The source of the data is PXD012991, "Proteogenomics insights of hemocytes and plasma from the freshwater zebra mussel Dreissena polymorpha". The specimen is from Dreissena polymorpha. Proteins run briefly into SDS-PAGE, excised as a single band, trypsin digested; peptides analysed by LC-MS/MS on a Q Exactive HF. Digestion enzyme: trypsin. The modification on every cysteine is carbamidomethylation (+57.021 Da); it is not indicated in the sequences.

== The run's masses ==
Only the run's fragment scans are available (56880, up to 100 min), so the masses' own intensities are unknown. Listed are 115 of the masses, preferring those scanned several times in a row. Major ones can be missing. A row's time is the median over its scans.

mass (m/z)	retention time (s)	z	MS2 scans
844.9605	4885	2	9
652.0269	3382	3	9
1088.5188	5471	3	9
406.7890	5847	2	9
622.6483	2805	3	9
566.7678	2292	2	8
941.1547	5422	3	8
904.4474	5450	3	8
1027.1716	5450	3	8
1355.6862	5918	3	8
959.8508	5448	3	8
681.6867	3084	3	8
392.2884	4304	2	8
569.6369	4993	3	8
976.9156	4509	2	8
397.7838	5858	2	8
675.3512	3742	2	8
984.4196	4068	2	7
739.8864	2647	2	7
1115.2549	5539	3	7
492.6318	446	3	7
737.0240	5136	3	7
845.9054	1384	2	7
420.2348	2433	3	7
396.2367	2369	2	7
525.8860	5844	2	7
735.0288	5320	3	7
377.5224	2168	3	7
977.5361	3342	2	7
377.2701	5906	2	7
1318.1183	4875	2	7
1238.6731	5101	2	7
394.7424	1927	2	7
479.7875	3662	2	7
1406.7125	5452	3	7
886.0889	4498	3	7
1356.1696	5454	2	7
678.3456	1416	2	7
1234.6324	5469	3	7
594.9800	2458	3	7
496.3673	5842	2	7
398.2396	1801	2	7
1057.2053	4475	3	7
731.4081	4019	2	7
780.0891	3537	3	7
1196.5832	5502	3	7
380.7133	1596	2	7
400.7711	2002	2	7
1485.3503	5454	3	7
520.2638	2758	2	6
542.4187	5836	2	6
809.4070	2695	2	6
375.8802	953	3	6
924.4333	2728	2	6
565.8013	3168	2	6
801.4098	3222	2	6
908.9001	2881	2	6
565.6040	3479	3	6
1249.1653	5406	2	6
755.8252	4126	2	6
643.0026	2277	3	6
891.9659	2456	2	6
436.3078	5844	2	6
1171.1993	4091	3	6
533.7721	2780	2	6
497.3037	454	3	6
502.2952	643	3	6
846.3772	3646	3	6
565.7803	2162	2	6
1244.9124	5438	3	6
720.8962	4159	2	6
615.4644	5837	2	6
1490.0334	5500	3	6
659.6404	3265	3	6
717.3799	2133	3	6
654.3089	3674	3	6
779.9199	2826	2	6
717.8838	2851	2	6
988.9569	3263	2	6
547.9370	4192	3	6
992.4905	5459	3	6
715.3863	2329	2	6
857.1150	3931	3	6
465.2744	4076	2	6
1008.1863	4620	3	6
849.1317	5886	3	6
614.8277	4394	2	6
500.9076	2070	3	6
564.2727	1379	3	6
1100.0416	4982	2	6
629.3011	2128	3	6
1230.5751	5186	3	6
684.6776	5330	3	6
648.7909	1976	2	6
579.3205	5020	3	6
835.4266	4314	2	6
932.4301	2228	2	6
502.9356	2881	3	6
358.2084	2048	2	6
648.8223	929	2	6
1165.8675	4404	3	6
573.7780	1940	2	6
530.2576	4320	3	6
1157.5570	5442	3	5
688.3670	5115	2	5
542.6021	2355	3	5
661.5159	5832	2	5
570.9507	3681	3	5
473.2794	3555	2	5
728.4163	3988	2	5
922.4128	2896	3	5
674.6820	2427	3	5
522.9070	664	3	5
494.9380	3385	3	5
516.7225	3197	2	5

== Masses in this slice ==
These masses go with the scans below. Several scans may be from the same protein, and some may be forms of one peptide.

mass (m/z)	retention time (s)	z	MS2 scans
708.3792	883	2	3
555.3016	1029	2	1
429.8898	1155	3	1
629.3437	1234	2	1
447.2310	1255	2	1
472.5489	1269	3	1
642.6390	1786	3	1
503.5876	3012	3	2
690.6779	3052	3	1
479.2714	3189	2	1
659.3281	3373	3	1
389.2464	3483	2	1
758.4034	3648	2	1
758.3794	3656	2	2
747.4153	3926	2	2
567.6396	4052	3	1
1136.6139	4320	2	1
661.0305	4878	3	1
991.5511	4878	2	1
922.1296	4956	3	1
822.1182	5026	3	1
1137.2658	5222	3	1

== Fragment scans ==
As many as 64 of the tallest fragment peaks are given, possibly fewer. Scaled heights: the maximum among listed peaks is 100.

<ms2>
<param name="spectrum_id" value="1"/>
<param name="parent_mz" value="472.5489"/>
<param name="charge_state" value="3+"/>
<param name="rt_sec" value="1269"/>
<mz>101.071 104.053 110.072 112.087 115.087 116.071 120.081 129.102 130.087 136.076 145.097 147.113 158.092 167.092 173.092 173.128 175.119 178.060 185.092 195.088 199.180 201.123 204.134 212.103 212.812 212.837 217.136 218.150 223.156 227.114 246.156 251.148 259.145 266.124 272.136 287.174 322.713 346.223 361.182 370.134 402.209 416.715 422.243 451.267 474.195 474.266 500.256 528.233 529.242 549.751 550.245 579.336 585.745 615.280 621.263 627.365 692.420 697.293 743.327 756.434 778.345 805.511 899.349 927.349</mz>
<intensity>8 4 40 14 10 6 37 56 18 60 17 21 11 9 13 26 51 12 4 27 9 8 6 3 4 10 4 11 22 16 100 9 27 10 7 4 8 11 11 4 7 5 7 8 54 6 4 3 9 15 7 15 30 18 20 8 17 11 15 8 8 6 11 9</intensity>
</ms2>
Likeliest peptide: SRDDFYDRDAR
Confidence in the match: 0.99
Close rivals: none
Peak annotations: y1 = 175.119 | y2 = 246.156 | y3 = 361.182 | y4 2+ = 259.145 | y8 2+ = 529.242 | b4 = 474.195 | b5 = 621.263 | b7 = 899.349 | b8 2+ = 528.233 | b9 2+ = 585.745 | y1-NH3 = 158.092 | y4-NH3 = 500.256 | y5-NH3 = 615.280 | y6-NH3 = 778.345 | b2-NH3 = 227.114 | int(RD) = 272.136 | immonium R-NH3 = 112.087 | immonium F = 120.081 | immonium Y = 136.076

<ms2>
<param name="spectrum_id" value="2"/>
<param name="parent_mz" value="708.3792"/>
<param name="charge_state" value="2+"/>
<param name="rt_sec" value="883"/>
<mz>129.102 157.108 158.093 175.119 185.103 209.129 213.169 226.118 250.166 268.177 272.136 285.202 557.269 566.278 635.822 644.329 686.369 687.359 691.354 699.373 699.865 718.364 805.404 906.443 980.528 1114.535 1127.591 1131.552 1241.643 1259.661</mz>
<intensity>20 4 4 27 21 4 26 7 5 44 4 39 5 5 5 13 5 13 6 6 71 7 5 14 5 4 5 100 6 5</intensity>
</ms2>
Likeliest peptide: KRPQTSPGAGFNR
Confidence in the match: 0.99
Close rivals: none
Peak annotations: y1 = 175.119 | y7 = 718.364 | y8 = 805.404 | y9 = 906.443 | y11 = 1131.552 | y11 2+ = 566.278 | y12 2+ = 644.329 | b2 = 285.202 | b10 = 980.528 | b11 = 1127.591 | b12 = 1241.643 | y1-H2O = 157.108 | y1-NH3 = 158.093 | y2-NH3 = 272.136 | y11-NH3 = 1114.535 | y11-H2O 2+ = 557.269 | y12-NH3 2+ = 635.822 | b2-NH3 = 268.177 | precursor-H2O 2+ = 699.373 | precursor-NH3 2+ = 699.865 | int(PQ) = 226.118

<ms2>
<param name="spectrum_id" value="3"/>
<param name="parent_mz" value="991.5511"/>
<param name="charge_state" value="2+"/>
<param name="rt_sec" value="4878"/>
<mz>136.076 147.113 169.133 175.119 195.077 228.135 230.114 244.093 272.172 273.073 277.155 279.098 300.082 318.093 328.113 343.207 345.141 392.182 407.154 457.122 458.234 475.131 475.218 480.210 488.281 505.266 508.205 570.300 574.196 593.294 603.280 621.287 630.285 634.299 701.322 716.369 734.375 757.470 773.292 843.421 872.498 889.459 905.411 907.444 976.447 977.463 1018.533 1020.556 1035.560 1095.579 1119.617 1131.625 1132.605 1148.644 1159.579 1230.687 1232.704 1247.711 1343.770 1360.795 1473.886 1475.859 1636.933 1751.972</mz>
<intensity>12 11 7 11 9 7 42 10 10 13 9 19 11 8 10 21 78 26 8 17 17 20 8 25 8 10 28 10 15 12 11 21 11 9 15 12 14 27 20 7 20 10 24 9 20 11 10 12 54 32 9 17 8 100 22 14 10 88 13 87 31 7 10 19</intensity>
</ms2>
Likeliest peptide: TQDYLLVLYDRLNNLK picked at isotope +1
Confidence in the match: 0.90
Close rivals: none
Peak annotations: y1 = 147.113 | y4 = 488.281 | y6 = 757.470 | y7 = 872.498 | y8 = 1035.560 | y9 = 1148.644 | y10 = 1247.711 | y11 = 1360.795 | y12 = 1473.886 | y13 = 1636.933 | y14 = 1751.972 | b2 = 230.114 | b3 = 345.141 | b4 = 508.205 | b5 = 621.287 | b6 = 734.375 | y8-NH3 = 1018.533 | y9-NH3 = 1131.625 | y10-NH3 = 1230.687 | y11-NH3 = 1343.770 | b3-NH3 = 328.113 | b5-H2O = 603.280 | b6-H2O = 716.369 | a4 = 480.210 | a5 = 593.294 | int(LN) = 228.135 | int(QD) = 244.093 | int(YL) = 277.155 | int(DY) = 279.098 | int(DYL) = 392.182 | int(QDY) = 407.154 | int(DYLL) = 505.266 | immonium Y = 136.076

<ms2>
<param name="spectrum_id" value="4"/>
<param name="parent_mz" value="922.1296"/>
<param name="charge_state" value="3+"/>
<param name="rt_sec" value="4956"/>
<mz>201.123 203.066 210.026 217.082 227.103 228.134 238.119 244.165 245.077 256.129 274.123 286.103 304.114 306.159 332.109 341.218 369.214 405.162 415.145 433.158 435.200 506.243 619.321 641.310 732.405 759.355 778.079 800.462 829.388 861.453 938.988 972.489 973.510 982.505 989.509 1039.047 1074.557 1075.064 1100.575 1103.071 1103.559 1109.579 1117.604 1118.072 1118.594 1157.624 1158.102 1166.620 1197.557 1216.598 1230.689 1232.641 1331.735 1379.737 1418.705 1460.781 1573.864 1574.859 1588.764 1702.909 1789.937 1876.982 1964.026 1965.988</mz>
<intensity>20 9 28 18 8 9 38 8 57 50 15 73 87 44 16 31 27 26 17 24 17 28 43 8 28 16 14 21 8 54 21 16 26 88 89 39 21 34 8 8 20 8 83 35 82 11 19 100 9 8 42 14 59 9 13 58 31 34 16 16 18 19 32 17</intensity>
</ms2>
Likeliest peptide: TSDEPSAISSSELETLKQEILAEMR
Confidence in the match: 0.90
Close rivals: none
Peak annotations: y2 = 306.159 | y3 = 435.200 | y4 = 506.243 | y5 = 619.321 | y6 = 732.405 | y7 = 861.453 | y8 = 989.509 | y9 = 1117.604 | y10 = 1230.689 | y11 = 1331.735 | y12 = 1460.781 | y13 = 1573.864 | y14 = 1702.909 | y15 = 1789.937 | y16 = 1876.982 | y16 2+ = 938.988 | y17 = 1964.026 | y17 2+ = 982.505 | y18 2+ = 1039.047 | y19 2+ = 1074.557 | y20 2+ = 1118.072 | y21 2+ = 1166.620 | b3 = 304.114 | b4 = 433.158 | y8-NH3 = 972.489 | y9-NH3 = 1100.575 | y17-H2O 2+ = 973.510 | y20-NH3 2+ = 1109.579 | y21-NH3 2+ = 1158.102 | b3-H2O = 286.103 | b4-H2O = 415.145 | a4 = 405.162 | int(IS) = 201.123 | int(SD) = 203.066 | int(SE) = 217.082 | int(EP) = 227.103 | int(PSA-H2O) = 238.119 | int(DE) = 245.077 | int(PSA) = 256.129 | int(SDE) = 332.109 | int(PSAI) = 369.214 | y19 2+ isotope = 1075.064 | y13 isotope = 1574.859

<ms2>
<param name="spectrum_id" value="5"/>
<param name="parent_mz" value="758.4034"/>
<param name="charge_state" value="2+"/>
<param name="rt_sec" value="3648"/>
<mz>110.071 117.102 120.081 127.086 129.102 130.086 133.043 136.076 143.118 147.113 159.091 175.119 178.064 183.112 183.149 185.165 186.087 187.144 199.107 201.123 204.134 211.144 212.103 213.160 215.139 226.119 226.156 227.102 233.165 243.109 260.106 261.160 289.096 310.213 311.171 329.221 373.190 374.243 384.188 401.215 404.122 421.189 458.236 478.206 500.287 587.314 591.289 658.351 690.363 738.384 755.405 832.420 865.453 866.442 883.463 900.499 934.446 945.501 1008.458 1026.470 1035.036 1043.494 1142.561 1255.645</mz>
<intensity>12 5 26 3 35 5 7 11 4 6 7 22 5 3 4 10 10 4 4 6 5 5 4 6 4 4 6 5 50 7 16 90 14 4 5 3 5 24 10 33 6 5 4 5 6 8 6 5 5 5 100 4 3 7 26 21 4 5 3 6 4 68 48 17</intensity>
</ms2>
Likeliest peptide: LFIVCQPASVPER
Confidence in the match: 0.99
Close rivals: none
Peak annotations: y1 = 175.119 | y3 = 401.215 | y4 = 500.287 | y5 = 587.314 | y6 = 658.351 | y7 = 755.405 | y8 = 883.463 | y9 = 1043.494 | y10 = 1142.561 | y11 = 1255.645 | b2 = 261.160 | b3 = 374.243 | y3-NH3 = 384.188 | y7-NH3 = 738.384 | y8-H2O = 865.453 | y8-NH3 = 866.442 | y9-NH3 = 1026.470 | a2 = 233.165 | int(IV-CO) = 185.165 | int(PE-CO) = 199.107 | int(IV) = 213.160 | int(QP) = 226.119 | int(PE) = 227.102 | int(VC) = 260.106 | int(CQ) = 289.096 | int(IVC) = 373.190 | immonium F = 120.081 | immonium C(cam) = 133.043

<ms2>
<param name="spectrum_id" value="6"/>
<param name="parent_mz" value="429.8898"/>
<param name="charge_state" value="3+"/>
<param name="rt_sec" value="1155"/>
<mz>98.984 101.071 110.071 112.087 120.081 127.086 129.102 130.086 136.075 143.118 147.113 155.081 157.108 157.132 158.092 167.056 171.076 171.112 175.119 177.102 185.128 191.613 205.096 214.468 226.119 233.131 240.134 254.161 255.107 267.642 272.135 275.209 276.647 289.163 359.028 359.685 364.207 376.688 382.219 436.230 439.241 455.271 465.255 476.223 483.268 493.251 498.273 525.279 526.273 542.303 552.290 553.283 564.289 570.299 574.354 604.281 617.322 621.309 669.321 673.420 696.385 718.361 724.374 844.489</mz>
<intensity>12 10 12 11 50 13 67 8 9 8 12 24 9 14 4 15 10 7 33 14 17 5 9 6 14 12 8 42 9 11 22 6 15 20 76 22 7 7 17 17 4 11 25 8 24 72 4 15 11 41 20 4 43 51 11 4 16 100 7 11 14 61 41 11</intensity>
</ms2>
Likeliest peptide: RPQTSPGAGFNR
Confidence in the match: 0.99
Close rivals: none
Peak annotations: y1 = 175.119 | y2 = 289.163 | y3 = 436.230 | y4 = 493.251 | y5 = 564.289 | y6 = 621.309 | y7 = 718.361 | y7 2+ = 359.685 | b2 = 254.161 | b3 = 382.219 | b3 2+ = 191.613 | b4 = 483.268 | b5 = 570.299 | b7 = 724.374 | y1-H2O = 157.108 | y1-NH3 = 158.092 | y2-NH3 = 272.135 | y4-NH3 = 476.223 | y6-NH3 = 604.281 | b3-H2O = 364.207 | b4-H2O = 465.255 | b4-H2O 2+ = 233.131 | b5-H2O = 552.290 | b5-H2O 2+ = 276.647 | a4 = 455.271 | a5 = 542.303 | int(PG-CO) = 127.086 | int(PG) = 155.081 | int(GF-CO) = 177.102 | int(GF) = 205.096 | int(PQ) = 226.119 | immonium Q = 101.071 | immonium R-NH3 = 112.087 | immonium F = 120.081

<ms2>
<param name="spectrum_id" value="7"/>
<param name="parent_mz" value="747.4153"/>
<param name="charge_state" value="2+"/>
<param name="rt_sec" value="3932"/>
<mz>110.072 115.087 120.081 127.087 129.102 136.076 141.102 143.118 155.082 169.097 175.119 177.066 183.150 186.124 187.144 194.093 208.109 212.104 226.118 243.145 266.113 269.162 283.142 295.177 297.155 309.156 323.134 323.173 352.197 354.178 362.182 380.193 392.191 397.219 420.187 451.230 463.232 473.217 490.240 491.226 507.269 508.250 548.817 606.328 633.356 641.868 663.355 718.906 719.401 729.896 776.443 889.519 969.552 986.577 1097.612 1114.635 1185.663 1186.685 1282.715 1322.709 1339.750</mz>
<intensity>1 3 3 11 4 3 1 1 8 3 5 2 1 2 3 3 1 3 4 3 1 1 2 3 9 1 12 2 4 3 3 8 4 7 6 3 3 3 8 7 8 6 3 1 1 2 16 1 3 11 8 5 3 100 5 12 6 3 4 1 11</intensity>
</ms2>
Likeliest peptide: GPGPAQPLLGVGFQR
Confidence in the match: 0.99
Close rivals: none
Peak annotations: y1 = 175.119 | y4 = 507.269 | y5 = 606.328 | y6 = 663.355 | y7 = 776.443 | y8 = 889.519 | y9 = 986.577 | y10 = 1114.635 | y11 = 1185.663 | y12 = 1282.715 | y12 2+ = 641.868 | y13 = 1339.750 | y14 2+ = 718.906 | b2 = 155.082 | b3 = 212.104 | b4 = 309.156 | b5 = 380.193 | b6 = 508.250 | y10-NH3 = 1097.612 | y12-NH3 2+ = 633.356 | y13-NH3 = 1322.709 | b3-H2O = 194.093 | b5-H2O = 362.182 | b6-H2O = 490.240 | b6-NH3 = 491.226 | b11-H2O = 969.552 | a2 = 127.087 | a5 = 352.197 | int(PA-CO) = 141.102 | int(PA) = 169.097 | int(QP) = 226.118 | int(PAQ) = 297.155 | int(PGPA) = 323.173 | int(GPAQ) = 354.178 | int(PGPAQ) = 451.230 | immonium F = 120.081

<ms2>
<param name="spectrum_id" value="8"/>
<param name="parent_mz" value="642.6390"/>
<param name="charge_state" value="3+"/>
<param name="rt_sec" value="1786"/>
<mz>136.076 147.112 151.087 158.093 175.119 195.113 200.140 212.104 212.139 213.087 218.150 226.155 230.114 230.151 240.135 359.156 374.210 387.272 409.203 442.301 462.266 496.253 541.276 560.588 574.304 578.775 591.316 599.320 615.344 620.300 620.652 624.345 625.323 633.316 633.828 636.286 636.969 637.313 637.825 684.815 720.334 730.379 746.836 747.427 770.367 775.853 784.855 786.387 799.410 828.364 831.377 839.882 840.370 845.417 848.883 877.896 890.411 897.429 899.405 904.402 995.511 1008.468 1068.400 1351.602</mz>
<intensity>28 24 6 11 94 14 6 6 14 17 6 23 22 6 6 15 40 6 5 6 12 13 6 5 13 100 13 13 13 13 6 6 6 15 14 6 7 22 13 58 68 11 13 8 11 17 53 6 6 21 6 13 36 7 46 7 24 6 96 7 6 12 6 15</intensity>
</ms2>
Likeliest peptide: KTQEAPDMYDRESLSR
Confidence in the match: 0.99
Close rivals: none
Peak annotations: y1 = 175.119 | y4 = 462.266 | y6 2+ = 374.210 | y9 2+ = 578.775 | y10 2+ = 636.286 | y11 2+ = 684.815 | y12 2+ = 720.334 | y13 2+ = 784.855 | y14 2+ = 848.883 | y15 2+ = 899.405 | b2 = 230.151 | b7 = 770.367 | y1-NH3 = 158.093 | y6-NH3 = 730.379 | y7-NH3 = 845.417 | y8-NH3 = 1008.468 | y11-NH3 = 1351.602 | y13-H2O 2+ = 775.853 | y14-H2O 2+ = 839.882 | y14-NH3 2+ = 840.370 | y15-H2O 2+ = 890.411 | b2-H2O = 212.139 | precursor-NH3 3+ = 636.969 | int(TQ-H2O) = 212.104 | int(PD) = 213.087 | int(TQ) = 230.114 | int(TQE) = 359.156 | immonium Y = 136.076

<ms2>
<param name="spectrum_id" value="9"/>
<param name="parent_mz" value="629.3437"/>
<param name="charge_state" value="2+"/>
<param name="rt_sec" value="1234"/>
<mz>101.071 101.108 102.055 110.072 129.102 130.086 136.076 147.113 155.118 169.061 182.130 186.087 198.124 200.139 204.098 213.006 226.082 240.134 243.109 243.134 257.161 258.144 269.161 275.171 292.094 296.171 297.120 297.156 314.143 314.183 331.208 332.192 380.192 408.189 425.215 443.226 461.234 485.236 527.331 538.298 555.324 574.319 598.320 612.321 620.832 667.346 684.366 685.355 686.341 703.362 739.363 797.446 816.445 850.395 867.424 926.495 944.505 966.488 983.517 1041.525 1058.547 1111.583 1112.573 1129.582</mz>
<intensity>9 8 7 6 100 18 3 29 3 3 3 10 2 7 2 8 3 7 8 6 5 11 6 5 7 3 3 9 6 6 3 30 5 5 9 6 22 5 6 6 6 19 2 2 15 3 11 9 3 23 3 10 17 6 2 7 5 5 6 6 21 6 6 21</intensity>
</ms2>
Likeliest peptide: KANQIEIEGQK
Confidence in the match: 0.99
Close rivals: none
Peak annotations: y1 = 147.113 | y2 = 275.171 | y3 = 332.192 | y4 = 461.234 | y5 = 574.319 | y6 = 703.362 | y7 = 816.445 | y8 = 944.505 | y9 = 1058.547 | y10 = 1129.582 | b2 = 200.139 | b3 = 314.183 | b5 = 555.324 | b6 = 684.366 | b7 = 797.446 | b8 = 926.495 | b9 = 983.517 | b10 = 1111.583 | y1-H2O = 129.102 | y1-NH3 = 130.086 | y2-H2O = 257.161 | y2-NH3 = 258.144 | y4-H2O = 443.226 | y6-H2O = 685.355 | y6-NH3 = 686.341 | y9-NH3 = 1041.525 | b2-H2O = 182.130 | b3-H2O = 296.171 | b3-NH3 = 297.156 | b4-NH3 = 425.215 | b5-NH3 = 538.298 | b5-H2O 2+ = 269.161 | b6-NH3 = 667.346 | b9-NH3 = 966.488 | a1 = 101.108 | a5 = 527.331 | precursor-NH3 2+ = 620.832 | int(AN) = 186.087 | int(NQ) = 243.109 | int(IE) = 243.134 | int(ANQ) = 314.143 | int(NQIE) = 485.236 | immonium Q = 101.071 | immonium E = 102.055

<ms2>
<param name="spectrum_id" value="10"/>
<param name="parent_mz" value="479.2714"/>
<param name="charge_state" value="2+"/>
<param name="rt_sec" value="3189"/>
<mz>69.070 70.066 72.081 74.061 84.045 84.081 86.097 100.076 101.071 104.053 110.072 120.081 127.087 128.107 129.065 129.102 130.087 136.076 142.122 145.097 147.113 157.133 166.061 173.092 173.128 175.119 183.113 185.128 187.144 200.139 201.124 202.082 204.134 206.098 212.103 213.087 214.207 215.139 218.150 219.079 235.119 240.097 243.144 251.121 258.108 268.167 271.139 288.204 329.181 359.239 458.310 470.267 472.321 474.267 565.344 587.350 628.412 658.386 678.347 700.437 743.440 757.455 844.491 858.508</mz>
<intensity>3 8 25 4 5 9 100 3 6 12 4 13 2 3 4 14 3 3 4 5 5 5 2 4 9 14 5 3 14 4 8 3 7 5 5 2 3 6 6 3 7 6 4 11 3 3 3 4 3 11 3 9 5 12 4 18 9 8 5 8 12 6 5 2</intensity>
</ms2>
Likeliest peptide: QEILDAIR
Confidence in the match: 0.99
Close rivals: none
Peak annotations: y1 = 175.119 | y2 = 288.204 | y3 = 359.239 | y4 = 474.267 | y5 = 587.350 | y6 = 700.437 | b2 = 258.108 | b2-H2O = 240.097 | a1 = 101.071 | precursor-H2O 2+ = 470.267 | immonium E-H2O = 84.045 | immonium L/I = 86.097

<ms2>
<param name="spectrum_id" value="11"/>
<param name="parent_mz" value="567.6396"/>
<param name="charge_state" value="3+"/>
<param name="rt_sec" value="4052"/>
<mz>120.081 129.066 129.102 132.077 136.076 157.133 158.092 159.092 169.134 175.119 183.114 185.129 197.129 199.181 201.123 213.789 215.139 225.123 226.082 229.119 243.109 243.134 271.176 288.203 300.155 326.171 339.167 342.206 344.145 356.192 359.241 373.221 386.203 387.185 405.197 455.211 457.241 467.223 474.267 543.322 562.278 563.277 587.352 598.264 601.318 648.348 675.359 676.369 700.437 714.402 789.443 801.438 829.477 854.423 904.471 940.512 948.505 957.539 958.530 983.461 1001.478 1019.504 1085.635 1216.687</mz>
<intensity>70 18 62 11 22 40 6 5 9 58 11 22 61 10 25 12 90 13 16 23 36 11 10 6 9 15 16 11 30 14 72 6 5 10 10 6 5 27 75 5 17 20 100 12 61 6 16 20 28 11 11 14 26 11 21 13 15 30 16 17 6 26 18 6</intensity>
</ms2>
Against scan 10, this peptide measures about 743.37 Da heavier. Shared peaks include scan 10's y1, y2, y3, y4, y5 and y6. Shifted by that mass: that scan's b2 to 1001.478 (b8 here).
Likeliest peptide: EINQMKQEILDAIR
Confidence in the match: 0.99
Close rivals: none
Peak annotations: y1 = 175.119 | y2 = 288.203 | y3 = 359.241 | y4 = 474.267 | y5 = 587.352 | y6 = 700.437 | y7 = 829.477 | y8 = 957.539 | y9 = 1085.635 | y9 2+ = 543.322 | y10 = 1216.687 | b2 = 243.134 | b8 = 1001.478 | y1-NH3 = 158.092 | y2-NH3 = 271.176 | y4-NH3 = 457.241 | y6-NH3 2+ = 342.206 | y8-NH3 = 940.512 | b2-H2O = 225.123 | b3-H2O = 339.167 | b4-H2O = 467.223 | b5-H2O = 598.264 | b7-H2O = 854.423 | b8-H2O = 983.461 | a2 = 215.139 | int(AI-CO) = 157.133 | int(AI) = 185.129 | int(LD-CO) = 201.123 | int(LD) = 229.119 | int(NQ) = 243.109 | int(LDA) = 300.155 | int(INQ) = 356.192 | int(KQE) = 386.203

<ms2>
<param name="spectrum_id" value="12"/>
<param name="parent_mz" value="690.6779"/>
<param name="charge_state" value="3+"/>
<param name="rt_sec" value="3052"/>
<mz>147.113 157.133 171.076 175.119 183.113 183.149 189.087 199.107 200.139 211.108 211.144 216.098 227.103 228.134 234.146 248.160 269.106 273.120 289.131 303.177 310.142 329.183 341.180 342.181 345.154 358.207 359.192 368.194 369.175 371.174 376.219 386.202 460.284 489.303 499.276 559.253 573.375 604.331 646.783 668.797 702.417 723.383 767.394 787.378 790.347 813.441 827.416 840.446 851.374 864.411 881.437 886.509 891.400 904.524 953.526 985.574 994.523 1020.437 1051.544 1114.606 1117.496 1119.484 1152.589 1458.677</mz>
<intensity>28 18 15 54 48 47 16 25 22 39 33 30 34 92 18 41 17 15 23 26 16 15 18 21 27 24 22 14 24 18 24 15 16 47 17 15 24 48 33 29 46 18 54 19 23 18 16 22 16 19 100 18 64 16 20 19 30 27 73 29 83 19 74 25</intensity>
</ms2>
Likeliest peptide: LPICKPMLPETTPCEQR
Confidence in the match: 0.99
Close rivals: none
Peak annotations: y1 = 175.119 | y2 = 303.177 | y5 2+ = 345.154 | y6 = 790.347 | y7 = 891.400 | y8 = 1020.437 | y9 = 1117.496 | y9 2+ = 559.253 | y12 = 1458.677 | b2 = 211.144 | b7 = 840.446 | b8 = 953.526 | a2 = 183.149 | int(PIC) = 371.174

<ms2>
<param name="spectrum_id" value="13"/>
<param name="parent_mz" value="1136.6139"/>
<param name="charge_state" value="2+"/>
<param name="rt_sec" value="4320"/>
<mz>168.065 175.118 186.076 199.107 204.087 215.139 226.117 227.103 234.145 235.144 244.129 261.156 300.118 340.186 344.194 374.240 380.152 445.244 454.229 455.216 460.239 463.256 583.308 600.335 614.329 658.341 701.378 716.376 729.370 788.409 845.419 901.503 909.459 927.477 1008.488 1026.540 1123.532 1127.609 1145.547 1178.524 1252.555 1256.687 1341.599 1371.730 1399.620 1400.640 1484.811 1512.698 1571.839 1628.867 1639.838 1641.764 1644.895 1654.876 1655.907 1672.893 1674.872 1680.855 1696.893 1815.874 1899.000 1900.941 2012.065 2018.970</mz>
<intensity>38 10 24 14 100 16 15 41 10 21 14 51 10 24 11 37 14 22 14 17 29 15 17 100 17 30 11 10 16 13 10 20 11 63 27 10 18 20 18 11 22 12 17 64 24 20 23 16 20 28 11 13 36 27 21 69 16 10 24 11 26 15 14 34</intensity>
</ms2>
Likeliest peptide: ITFTIGPIRQEDLSTPELNK
Confidence in the match: 0.99
Close rivals: none
Peak annotations: y2 = 261.156 | y3 = 374.240 | y5 = 600.335 | y6 = 701.378 | y7 = 788.409 | y8 = 901.503 | y15 = 1696.893 | b2 = 215.139 | b4 = 463.256 | b11 = 1256.687 | b12 = 1371.730 | b13 = 1484.811 | b14 = 1571.839 | b15 = 1672.893 | b17 = 1899.000 | b18 = 2012.065 | y2-NH3 = 244.129 | y5-NH3 = 583.308 | b3-H2O = 344.194 | b4-H2O = 445.244 | b15-H2O = 1654.876 | a15 = 1644.895 | precursor-H2O 2+ = 1127.609 | int(TP) = 199.107 | int(PE) = 227.103 | int(PEL) = 340.186 | int(PELN) = 454.229

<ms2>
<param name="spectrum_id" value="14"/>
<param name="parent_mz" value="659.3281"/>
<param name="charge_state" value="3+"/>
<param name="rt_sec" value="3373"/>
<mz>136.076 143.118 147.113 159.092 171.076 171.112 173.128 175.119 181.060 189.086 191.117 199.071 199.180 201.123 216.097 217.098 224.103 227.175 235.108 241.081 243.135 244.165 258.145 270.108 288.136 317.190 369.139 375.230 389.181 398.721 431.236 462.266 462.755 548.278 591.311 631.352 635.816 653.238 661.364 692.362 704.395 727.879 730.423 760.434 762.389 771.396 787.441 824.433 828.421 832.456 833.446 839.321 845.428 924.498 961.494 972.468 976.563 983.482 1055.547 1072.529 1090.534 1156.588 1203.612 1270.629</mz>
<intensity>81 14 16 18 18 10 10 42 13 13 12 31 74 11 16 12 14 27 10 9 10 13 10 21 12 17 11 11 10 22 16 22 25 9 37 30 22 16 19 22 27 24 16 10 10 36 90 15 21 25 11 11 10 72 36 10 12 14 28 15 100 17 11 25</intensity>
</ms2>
Likeliest peptide: ESAFSAINTMHGVTVAGQR
Confidence in the match: 0.99
Close rivals: none
Peak annotations: y1 = 175.119 | y4 = 431.236 | y6 = 631.352 | y7 = 730.423 | y8 = 787.441 | y9 = 924.498 | y9 2+ = 462.755 | y10 = 1055.547 | y11 = 1156.588 | y12 = 1270.629 | y12 2+ = 635.816 | y13 2+ = 692.362 | y14 2+ = 727.879 | y15 2+ = 771.396 | y15-H2O 2+ = 762.389 | b2-H2O = 199.071 | b3-H2O = 270.108 | a2 = 189.086 | int(GVT) = 258.145

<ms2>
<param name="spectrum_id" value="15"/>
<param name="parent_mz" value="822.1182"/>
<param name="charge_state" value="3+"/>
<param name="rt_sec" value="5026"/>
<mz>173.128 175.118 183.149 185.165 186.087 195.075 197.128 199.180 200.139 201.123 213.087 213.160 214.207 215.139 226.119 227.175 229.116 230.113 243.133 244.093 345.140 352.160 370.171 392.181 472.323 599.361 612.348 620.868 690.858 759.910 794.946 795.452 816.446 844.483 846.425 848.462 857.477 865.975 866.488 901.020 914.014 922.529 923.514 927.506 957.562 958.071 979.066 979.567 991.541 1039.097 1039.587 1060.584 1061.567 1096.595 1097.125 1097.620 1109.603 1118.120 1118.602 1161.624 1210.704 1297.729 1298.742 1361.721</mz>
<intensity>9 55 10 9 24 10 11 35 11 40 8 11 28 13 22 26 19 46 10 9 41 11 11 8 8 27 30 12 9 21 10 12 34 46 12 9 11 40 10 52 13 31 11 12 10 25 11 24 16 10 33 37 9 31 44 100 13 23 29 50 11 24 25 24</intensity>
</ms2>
Likeliest peptide: TQDYLLVLYDRLNNLK[Carbamyl]LGGGR
Confidence in the match: 0.45
Close rivals: none
Peak annotations: y1 = 175.118 | y11 2+ = 620.868 | y13 2+ = 759.910 | y14 2+ = 816.446 | y15 2+ = 865.975 | y16 2+ = 922.529 | y17 2+ = 979.066 | y18 2+ = 1060.584 | y19 2+ = 1118.120 | b2 = 230.113 | b3 = 345.140 | b9 = 1109.603 | b11 2+ = 690.858 | y11-NH3 2+ = 612.348 | y15-NH3 2+ = 857.477 | y16-NH3 2+ = 914.014 | b2-NH3 = 213.087 | int(DYL) = 392.181 | y17 2+ isotope = 979.567

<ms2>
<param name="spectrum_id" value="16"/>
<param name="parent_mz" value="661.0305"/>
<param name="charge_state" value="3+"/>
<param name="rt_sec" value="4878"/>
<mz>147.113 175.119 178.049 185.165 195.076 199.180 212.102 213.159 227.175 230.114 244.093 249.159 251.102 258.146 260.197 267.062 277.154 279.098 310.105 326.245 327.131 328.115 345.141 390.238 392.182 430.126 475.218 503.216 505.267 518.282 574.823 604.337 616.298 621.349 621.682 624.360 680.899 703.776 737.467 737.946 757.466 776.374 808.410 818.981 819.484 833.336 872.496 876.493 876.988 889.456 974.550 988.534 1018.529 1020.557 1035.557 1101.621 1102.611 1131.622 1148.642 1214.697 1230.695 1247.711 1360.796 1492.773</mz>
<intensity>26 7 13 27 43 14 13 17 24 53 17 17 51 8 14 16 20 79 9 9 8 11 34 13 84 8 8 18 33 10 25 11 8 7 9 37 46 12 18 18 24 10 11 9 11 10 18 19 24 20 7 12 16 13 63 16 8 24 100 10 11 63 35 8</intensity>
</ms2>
Likeliest peptide: TQDYLLVLYDRLNNLK
Confidence in the match: 0.99
Close rivals: none
Peak annotations: y1 = 147.113 | y2 = 260.197 | y6 = 757.466 | y7 = 872.496 | y8 = 1035.557 | y8 2+ = 518.282 | y9 = 1148.642 | y9 2+ = 574.823 | y10 = 1247.711 | y10 2+ = 624.360 | y11 = 1360.796 | y11 2+ = 680.899 | y13 2+ = 818.981 | y14 2+ = 876.493 | b2 = 230.114 | b3 = 345.141 | y8-NH3 = 1018.529 | y9-NH3 = 1131.622 | y10-NH3 = 1230.695 | b2-H2O = 212.102 | b3-H2O = 327.131 | b3-NH3 = 328.115 | int(LV-CO) = 185.165 | int(LL-CO) = 199.180 | int(LV) = 213.159 | int(LL) = 227.175 | int(QD) = 244.093 | int(YL-CO) = 249.159 | int(DY-CO) = 251.102 | int(YL) = 277.154 | int(DY) = 279.098 | int(LLV) = 326.245 | int(YLL) = 390.238 | int(DYL) = 392.182 | int(DYLL) = 505.267 | y13 2+ isotope = 819.484 | y14 2+ isotope = 876.988

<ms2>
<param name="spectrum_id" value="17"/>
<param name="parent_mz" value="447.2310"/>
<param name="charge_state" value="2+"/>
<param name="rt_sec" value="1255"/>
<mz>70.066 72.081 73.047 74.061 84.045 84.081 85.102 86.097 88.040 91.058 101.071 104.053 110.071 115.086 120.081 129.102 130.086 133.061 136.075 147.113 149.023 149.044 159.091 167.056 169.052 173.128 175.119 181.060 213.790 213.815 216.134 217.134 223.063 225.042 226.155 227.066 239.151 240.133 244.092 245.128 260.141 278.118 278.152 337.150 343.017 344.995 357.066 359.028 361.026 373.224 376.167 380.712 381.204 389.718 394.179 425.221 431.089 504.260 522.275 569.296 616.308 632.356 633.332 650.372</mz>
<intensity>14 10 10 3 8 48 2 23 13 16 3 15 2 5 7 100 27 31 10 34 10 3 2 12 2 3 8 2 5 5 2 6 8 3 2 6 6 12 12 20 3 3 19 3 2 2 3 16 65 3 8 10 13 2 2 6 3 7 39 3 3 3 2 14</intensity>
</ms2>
Likeliest peptide: DQKPFMK
Confidence in the match: 0.99
Close rivals: none
Peak annotations: y1 = 147.113 | y2 = 278.152 | y3 = 425.221 | y4 = 522.275 | y5 = 650.372 | y6 2+ = 389.718 | b2 = 244.092 | b5 = 616.308 | y1-H2O = 129.102 | y1-NH3 = 130.086 | y2-H2O = 260.141 | y4-H2O = 504.260 | y6-NH3 2+ = 381.204 | b2-NH3 = 227.066 | a1 = 88.040 | int(KPF) = 373.224 | int(PFM) = 376.167 | immonium P = 70.066 | immonium Q-NH3 = 84.045 | immonium K-NH3 = 84.081 | immonium Q = 101.071 | immonium M = 104.053 | immonium F = 120.081

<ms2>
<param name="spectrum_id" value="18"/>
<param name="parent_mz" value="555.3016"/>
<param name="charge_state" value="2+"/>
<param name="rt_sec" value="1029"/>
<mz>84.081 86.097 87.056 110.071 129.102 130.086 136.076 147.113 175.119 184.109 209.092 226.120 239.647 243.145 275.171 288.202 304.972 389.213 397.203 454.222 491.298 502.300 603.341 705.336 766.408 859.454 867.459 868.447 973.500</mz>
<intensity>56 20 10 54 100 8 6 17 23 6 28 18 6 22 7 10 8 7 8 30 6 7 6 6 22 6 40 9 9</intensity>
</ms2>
Likeliest peptide: NKTYTLNGAK
Confidence in the match: 0.99
Close rivals: none
Peak annotations: y1 = 147.113 | y3 = 275.171 | y4 = 389.213 | y5 = 502.300 | y6 = 603.341 | y7 = 766.408 | y8 = 867.459 | b2 = 243.145 | y1-H2O = 129.102 | y1-NH3 = 130.086 | b2-NH3 = 226.120 | a1 = 87.056 | immonium K-NH3 = 84.081 | immonium L/I = 86.097 | immonium Y = 136.076

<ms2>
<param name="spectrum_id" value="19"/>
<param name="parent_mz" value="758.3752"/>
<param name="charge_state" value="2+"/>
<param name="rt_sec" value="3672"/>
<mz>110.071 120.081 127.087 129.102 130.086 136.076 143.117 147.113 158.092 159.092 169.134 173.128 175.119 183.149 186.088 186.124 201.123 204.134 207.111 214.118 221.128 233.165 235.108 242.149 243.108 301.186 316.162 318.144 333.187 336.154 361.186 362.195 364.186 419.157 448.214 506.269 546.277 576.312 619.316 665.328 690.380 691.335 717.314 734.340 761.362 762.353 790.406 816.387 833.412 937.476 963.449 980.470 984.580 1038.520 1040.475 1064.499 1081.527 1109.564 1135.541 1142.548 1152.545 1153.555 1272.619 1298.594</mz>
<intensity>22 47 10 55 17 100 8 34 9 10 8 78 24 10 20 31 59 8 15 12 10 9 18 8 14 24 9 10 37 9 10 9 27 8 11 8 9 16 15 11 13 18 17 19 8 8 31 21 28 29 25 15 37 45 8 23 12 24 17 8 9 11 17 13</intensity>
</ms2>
Likeliest peptide: SIYATFVDK[Carbamyl]DTGR
Confidence in the match: 0.90
Close rivals: none
Peak annotations: y1 = 175.119 | y3 = 333.187 | y4 = 448.214 | y5 = 619.316 | y6 = 734.340 | y7 = 833.412 | y8 = 980.470 | y9 = 1081.527 | b2 = 201.123 | b3 = 364.186 | y1-NH3 = 158.092 | y3-NH3 = 316.162 | y6-NH3 = 717.314 | y7-NH3 = 816.387 | y8-NH3 = 963.449 | y9-NH3 = 1064.499 | y10-NH3 = 1135.541 | y11-NH3 = 1298.594 | b6-H2O = 665.328 | a2 = 173.128 | int(YA-CO) = 207.111 | int(YA) = 235.108 | int(YAT-H2O) = 318.144 | int(YAT) = 336.154 | immonium F = 120.081 | immonium Y = 136.076

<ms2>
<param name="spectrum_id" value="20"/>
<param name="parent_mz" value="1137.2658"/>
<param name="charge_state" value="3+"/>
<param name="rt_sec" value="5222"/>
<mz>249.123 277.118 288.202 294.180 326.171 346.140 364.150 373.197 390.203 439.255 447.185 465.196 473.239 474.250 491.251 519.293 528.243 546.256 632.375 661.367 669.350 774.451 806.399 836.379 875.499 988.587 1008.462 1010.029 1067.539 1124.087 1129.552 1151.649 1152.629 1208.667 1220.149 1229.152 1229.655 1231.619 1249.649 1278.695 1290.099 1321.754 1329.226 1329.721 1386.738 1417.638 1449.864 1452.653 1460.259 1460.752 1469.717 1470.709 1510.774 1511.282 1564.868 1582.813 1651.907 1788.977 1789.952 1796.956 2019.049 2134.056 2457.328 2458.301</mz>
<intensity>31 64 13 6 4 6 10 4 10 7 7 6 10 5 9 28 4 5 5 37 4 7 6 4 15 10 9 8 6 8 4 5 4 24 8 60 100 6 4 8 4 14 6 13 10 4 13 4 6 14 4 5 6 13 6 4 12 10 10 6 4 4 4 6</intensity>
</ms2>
Likeliest peptide: FEITFDTVPILDTEHSDKLGYITLPFEIR
Confidence in the match: 0.90
Close rivals: none
Peak annotations: y2 = 288.202 | y5 = 661.367 | y6 = 774.451 | y7 = 875.499 | y8 = 988.587 | y9 = 1151.649 | y10 = 1208.667 | y11 = 1321.754 | y12 = 1449.864 | y13 = 1564.868 | y14 = 1651.907 | y15 = 1788.977 | y17 = 2019.049 | y17 2+ = 1010.029 | y18 = 2134.056 | y18 2+ = 1067.539 | y19 2+ = 1124.087 | y21 = 2457.328 | y21 2+ = 1229.152 | y22 2+ = 1278.695 | y23 2+ = 1329.226 | y24 2+ = 1386.738 | y25 2+ = 1460.259 | y26 2+ = 1510.774 | b2 = 277.118 | b3 = 390.203 | b4 = 491.251 | y21-H2O 2+ = 1220.149 | b4-H2O = 473.239 | b7-H2O = 836.379 | a2 = 249.123 | int(TFD-H2O) = 346.140 | int(TFD) = 364.150 | int(PILD) = 439.255 | int(TFDT) = 465.196 | int(PILDTE) = 669.350 | y21 2+ isotope = 1229.655 | y23 2+ isotope = 1329.721 | y25 2+ isotope = 1460.752 | y26 2+ isotope = 1511.282

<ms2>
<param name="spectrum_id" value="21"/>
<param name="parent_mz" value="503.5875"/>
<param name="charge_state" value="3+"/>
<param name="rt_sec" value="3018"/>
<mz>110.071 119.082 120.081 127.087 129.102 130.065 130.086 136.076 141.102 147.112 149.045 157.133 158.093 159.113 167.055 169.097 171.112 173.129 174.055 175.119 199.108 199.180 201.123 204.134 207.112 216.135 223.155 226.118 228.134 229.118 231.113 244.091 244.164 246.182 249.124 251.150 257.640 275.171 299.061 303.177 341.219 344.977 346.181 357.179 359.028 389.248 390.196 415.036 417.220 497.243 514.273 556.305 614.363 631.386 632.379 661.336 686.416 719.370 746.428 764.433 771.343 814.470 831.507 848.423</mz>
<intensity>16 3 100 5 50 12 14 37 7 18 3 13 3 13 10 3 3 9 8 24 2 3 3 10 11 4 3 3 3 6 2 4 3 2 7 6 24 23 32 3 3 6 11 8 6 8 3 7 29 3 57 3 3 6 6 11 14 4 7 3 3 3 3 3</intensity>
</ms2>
Likeliest peptide: SKLDQFEFPAGNR
Confidence in the match: 0.99
Close rivals: none
Peak annotations: y1 = 175.119 | y3 = 346.181 | y4 = 417.220 | y5 = 514.273 | y5 2+ = 257.640 | y6 = 661.336 | b2 = 216.135 | b6 = 719.370 | b7 = 848.423 | y1-NH3 = 158.093 | y5-NH3 = 497.243 | y5-NH3 2+ = 249.124 | b2-NH3 = 199.108 | int(PAG) = 226.118 | int(LDQ) = 357.179 | immonium F = 120.081

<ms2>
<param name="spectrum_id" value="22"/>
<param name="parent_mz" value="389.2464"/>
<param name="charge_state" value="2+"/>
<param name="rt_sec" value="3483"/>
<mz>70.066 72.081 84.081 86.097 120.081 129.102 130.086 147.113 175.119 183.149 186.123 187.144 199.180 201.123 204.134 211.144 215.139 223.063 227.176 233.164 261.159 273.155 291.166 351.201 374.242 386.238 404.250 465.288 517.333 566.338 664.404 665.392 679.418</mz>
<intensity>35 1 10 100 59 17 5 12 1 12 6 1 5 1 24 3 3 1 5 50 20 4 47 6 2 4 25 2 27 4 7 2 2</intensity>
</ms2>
Likeliest peptide: LFILSGK
Confidence in the match: 0.99
Close rivals: none
Peak annotations: y1 = 147.113 | y2 = 204.134 | y3 = 291.166 | y4 = 404.250 | y5 = 517.333 | y6 = 664.404 | b2 = 261.159 | b3 = 374.242 | y1-H2O = 129.102 | y1-NH3 = 130.086 | y2-H2O = 186.123 | y3-H2O = 273.155 | y4-H2O = 386.238 | a2 = 233.164 | int(IL-CO) = 199.180 | int(LS) = 201.123 | int(IL) = 227.176 | immonium K-NH3 = 84.081 | immonium L/I = 86.097 | immonium F = 120.081

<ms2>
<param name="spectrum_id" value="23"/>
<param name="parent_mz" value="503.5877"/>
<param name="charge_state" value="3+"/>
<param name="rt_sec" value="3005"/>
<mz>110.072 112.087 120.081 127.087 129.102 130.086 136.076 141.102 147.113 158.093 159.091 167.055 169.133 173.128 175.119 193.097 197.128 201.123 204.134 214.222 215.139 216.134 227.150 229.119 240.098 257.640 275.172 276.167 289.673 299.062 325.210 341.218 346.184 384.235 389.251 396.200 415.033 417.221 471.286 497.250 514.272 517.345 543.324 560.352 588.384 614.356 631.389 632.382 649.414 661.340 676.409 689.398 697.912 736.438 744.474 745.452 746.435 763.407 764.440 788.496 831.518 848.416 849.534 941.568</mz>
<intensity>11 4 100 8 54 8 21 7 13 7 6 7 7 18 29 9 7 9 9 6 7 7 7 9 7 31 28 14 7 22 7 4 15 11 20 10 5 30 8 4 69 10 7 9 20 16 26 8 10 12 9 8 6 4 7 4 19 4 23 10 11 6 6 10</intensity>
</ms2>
The same precursor as scan 21 and at about the same time. Shared peaks include that scan's b2, b7, y1, y3, y4, y5, y5 2+ and y6.
Likeliest peptide: SKLDQFEFPAGNR
Confidence in the match: 0.99
Close rivals: none
Peak annotations: y1 = 175.119 | y3 = 346.184 | y4 = 417.221 | y5 = 514.272 | y5 2+ = 257.640 | y6 = 661.340 | b2 = 216.134 | b7 = 848.416 | y1-NH3 = 158.093 | y5-NH3 = 497.250 | immonium R-NH3 = 112.087 | immonium F = 120.081

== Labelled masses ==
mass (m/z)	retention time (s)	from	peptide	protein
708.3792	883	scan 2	KRPQTSPGAGFNR	Uncharacterized protein (A0A9D4M8K8)
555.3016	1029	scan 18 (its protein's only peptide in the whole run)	NKTYTLNGAK	glutaryl-CoA dehydrogenase (ETF) (A0A9D4IJW2) (rests on one peptide)
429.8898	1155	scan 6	RPQTSPGAGFNR	Uncharacterized protein (A0A9D4M8K8)
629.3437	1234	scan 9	KANQIEIEGQK	Uncharacterized protein (A0A9D4M8K8)
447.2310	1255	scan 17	DQKPFMK	Uncharacterized protein (A0A9D4M8K8)
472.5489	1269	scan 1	SRDDFYDRDAR	RRM domain-containing protein (A0A9D4CCS4)
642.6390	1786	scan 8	KTQEAPDMYDRESLSR	RRM domain-containing protein (A0A9D4CCS4)
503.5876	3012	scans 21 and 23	SKLDQFEFPAGNR	RRM domain-containing protein (A0A9D4CCS4)
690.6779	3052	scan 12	LPICKPMLPETTPCEQR	RRM domain-containing protein (A0A9D4CCS4)
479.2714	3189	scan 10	QEILDAIR	VASP tetramerisation domain-containing protein (A0A9D4KW75)
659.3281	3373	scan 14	ESAFSAINTMHGVTVAGQR	RRM domain-containing protein (A0A9D4CCS4)
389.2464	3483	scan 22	LFILSGK	RRM domain-containing protein (A0A9D4CCS4)
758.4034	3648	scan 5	LFIVCQPASVPER	RRM domain-containing protein (A0A9D4CCS4)
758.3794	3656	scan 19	SIYATFVDK[Carbamyl]DTGR	Uncharacterized protein (A0A9D4M8K8)
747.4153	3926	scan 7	GPGPAQPLLGVGFQR	Uncharacterized protein (A0A9D4M8K8)
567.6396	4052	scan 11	EINQMKQEILDAIR	VASP tetramerisation domain-containing protein (A0A9D4KW75)
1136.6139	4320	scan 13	ITFTIGPIRQEDLSTPELNK	Uncharacterized protein (A0A9D4M8K8)
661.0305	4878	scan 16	TQDYLLVLYDRLNNLK	Uncharacterized protein (A0A9D4M8K8)
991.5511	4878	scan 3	TQDYLLVLYDRLNNLK picked at isotope +1	Uncharacterized protein (A0A9D4M8K8)
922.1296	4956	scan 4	TSDEPSAISSSELETLKQEILAEMR	VASP tetramerisation domain-containing protein (A0A9D4KW75)
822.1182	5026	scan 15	TQDYLLVLYDRLNNLK[Carbamyl]LGGGR (only a guess)	Uncharacterized protein (A0A9D4M8K8), if the peptide is right
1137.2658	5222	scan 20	FEITFDTVPILDTEHSDKLGYITLPFEIR	Uncharacterized protein (A0A9D4M8K8)

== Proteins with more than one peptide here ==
- Scans 1, 5, 8, 12, 14, 21, 22 and 23: 7 peptides of RRM domain-containing protein (DPMN_064743, A0A9D4CCS4). These scans cover residues 12-18, 178-193, 241-251, 354-366, 472-501 and 533-551 of its 577 residues.
- Scans 2, 3, 6, 7, 9, 13, 16, 17, 19 and 20: 9 peptides of Uncharacterized protein (DPMN_034226, A0A9D4M8K8). These scans cover residues 6-25, 33-77, 124-136, 176-186 and 206-240 of its 341 residues. Scan 15 may belong here too.
- Scans 4, 10 and 11: 3 peptides of VASP tetramerisation domain-containing protein (DPMN_089141, A0A9D4KW75). These scans cover residues 50-74 and 76-89 of its 93 residues.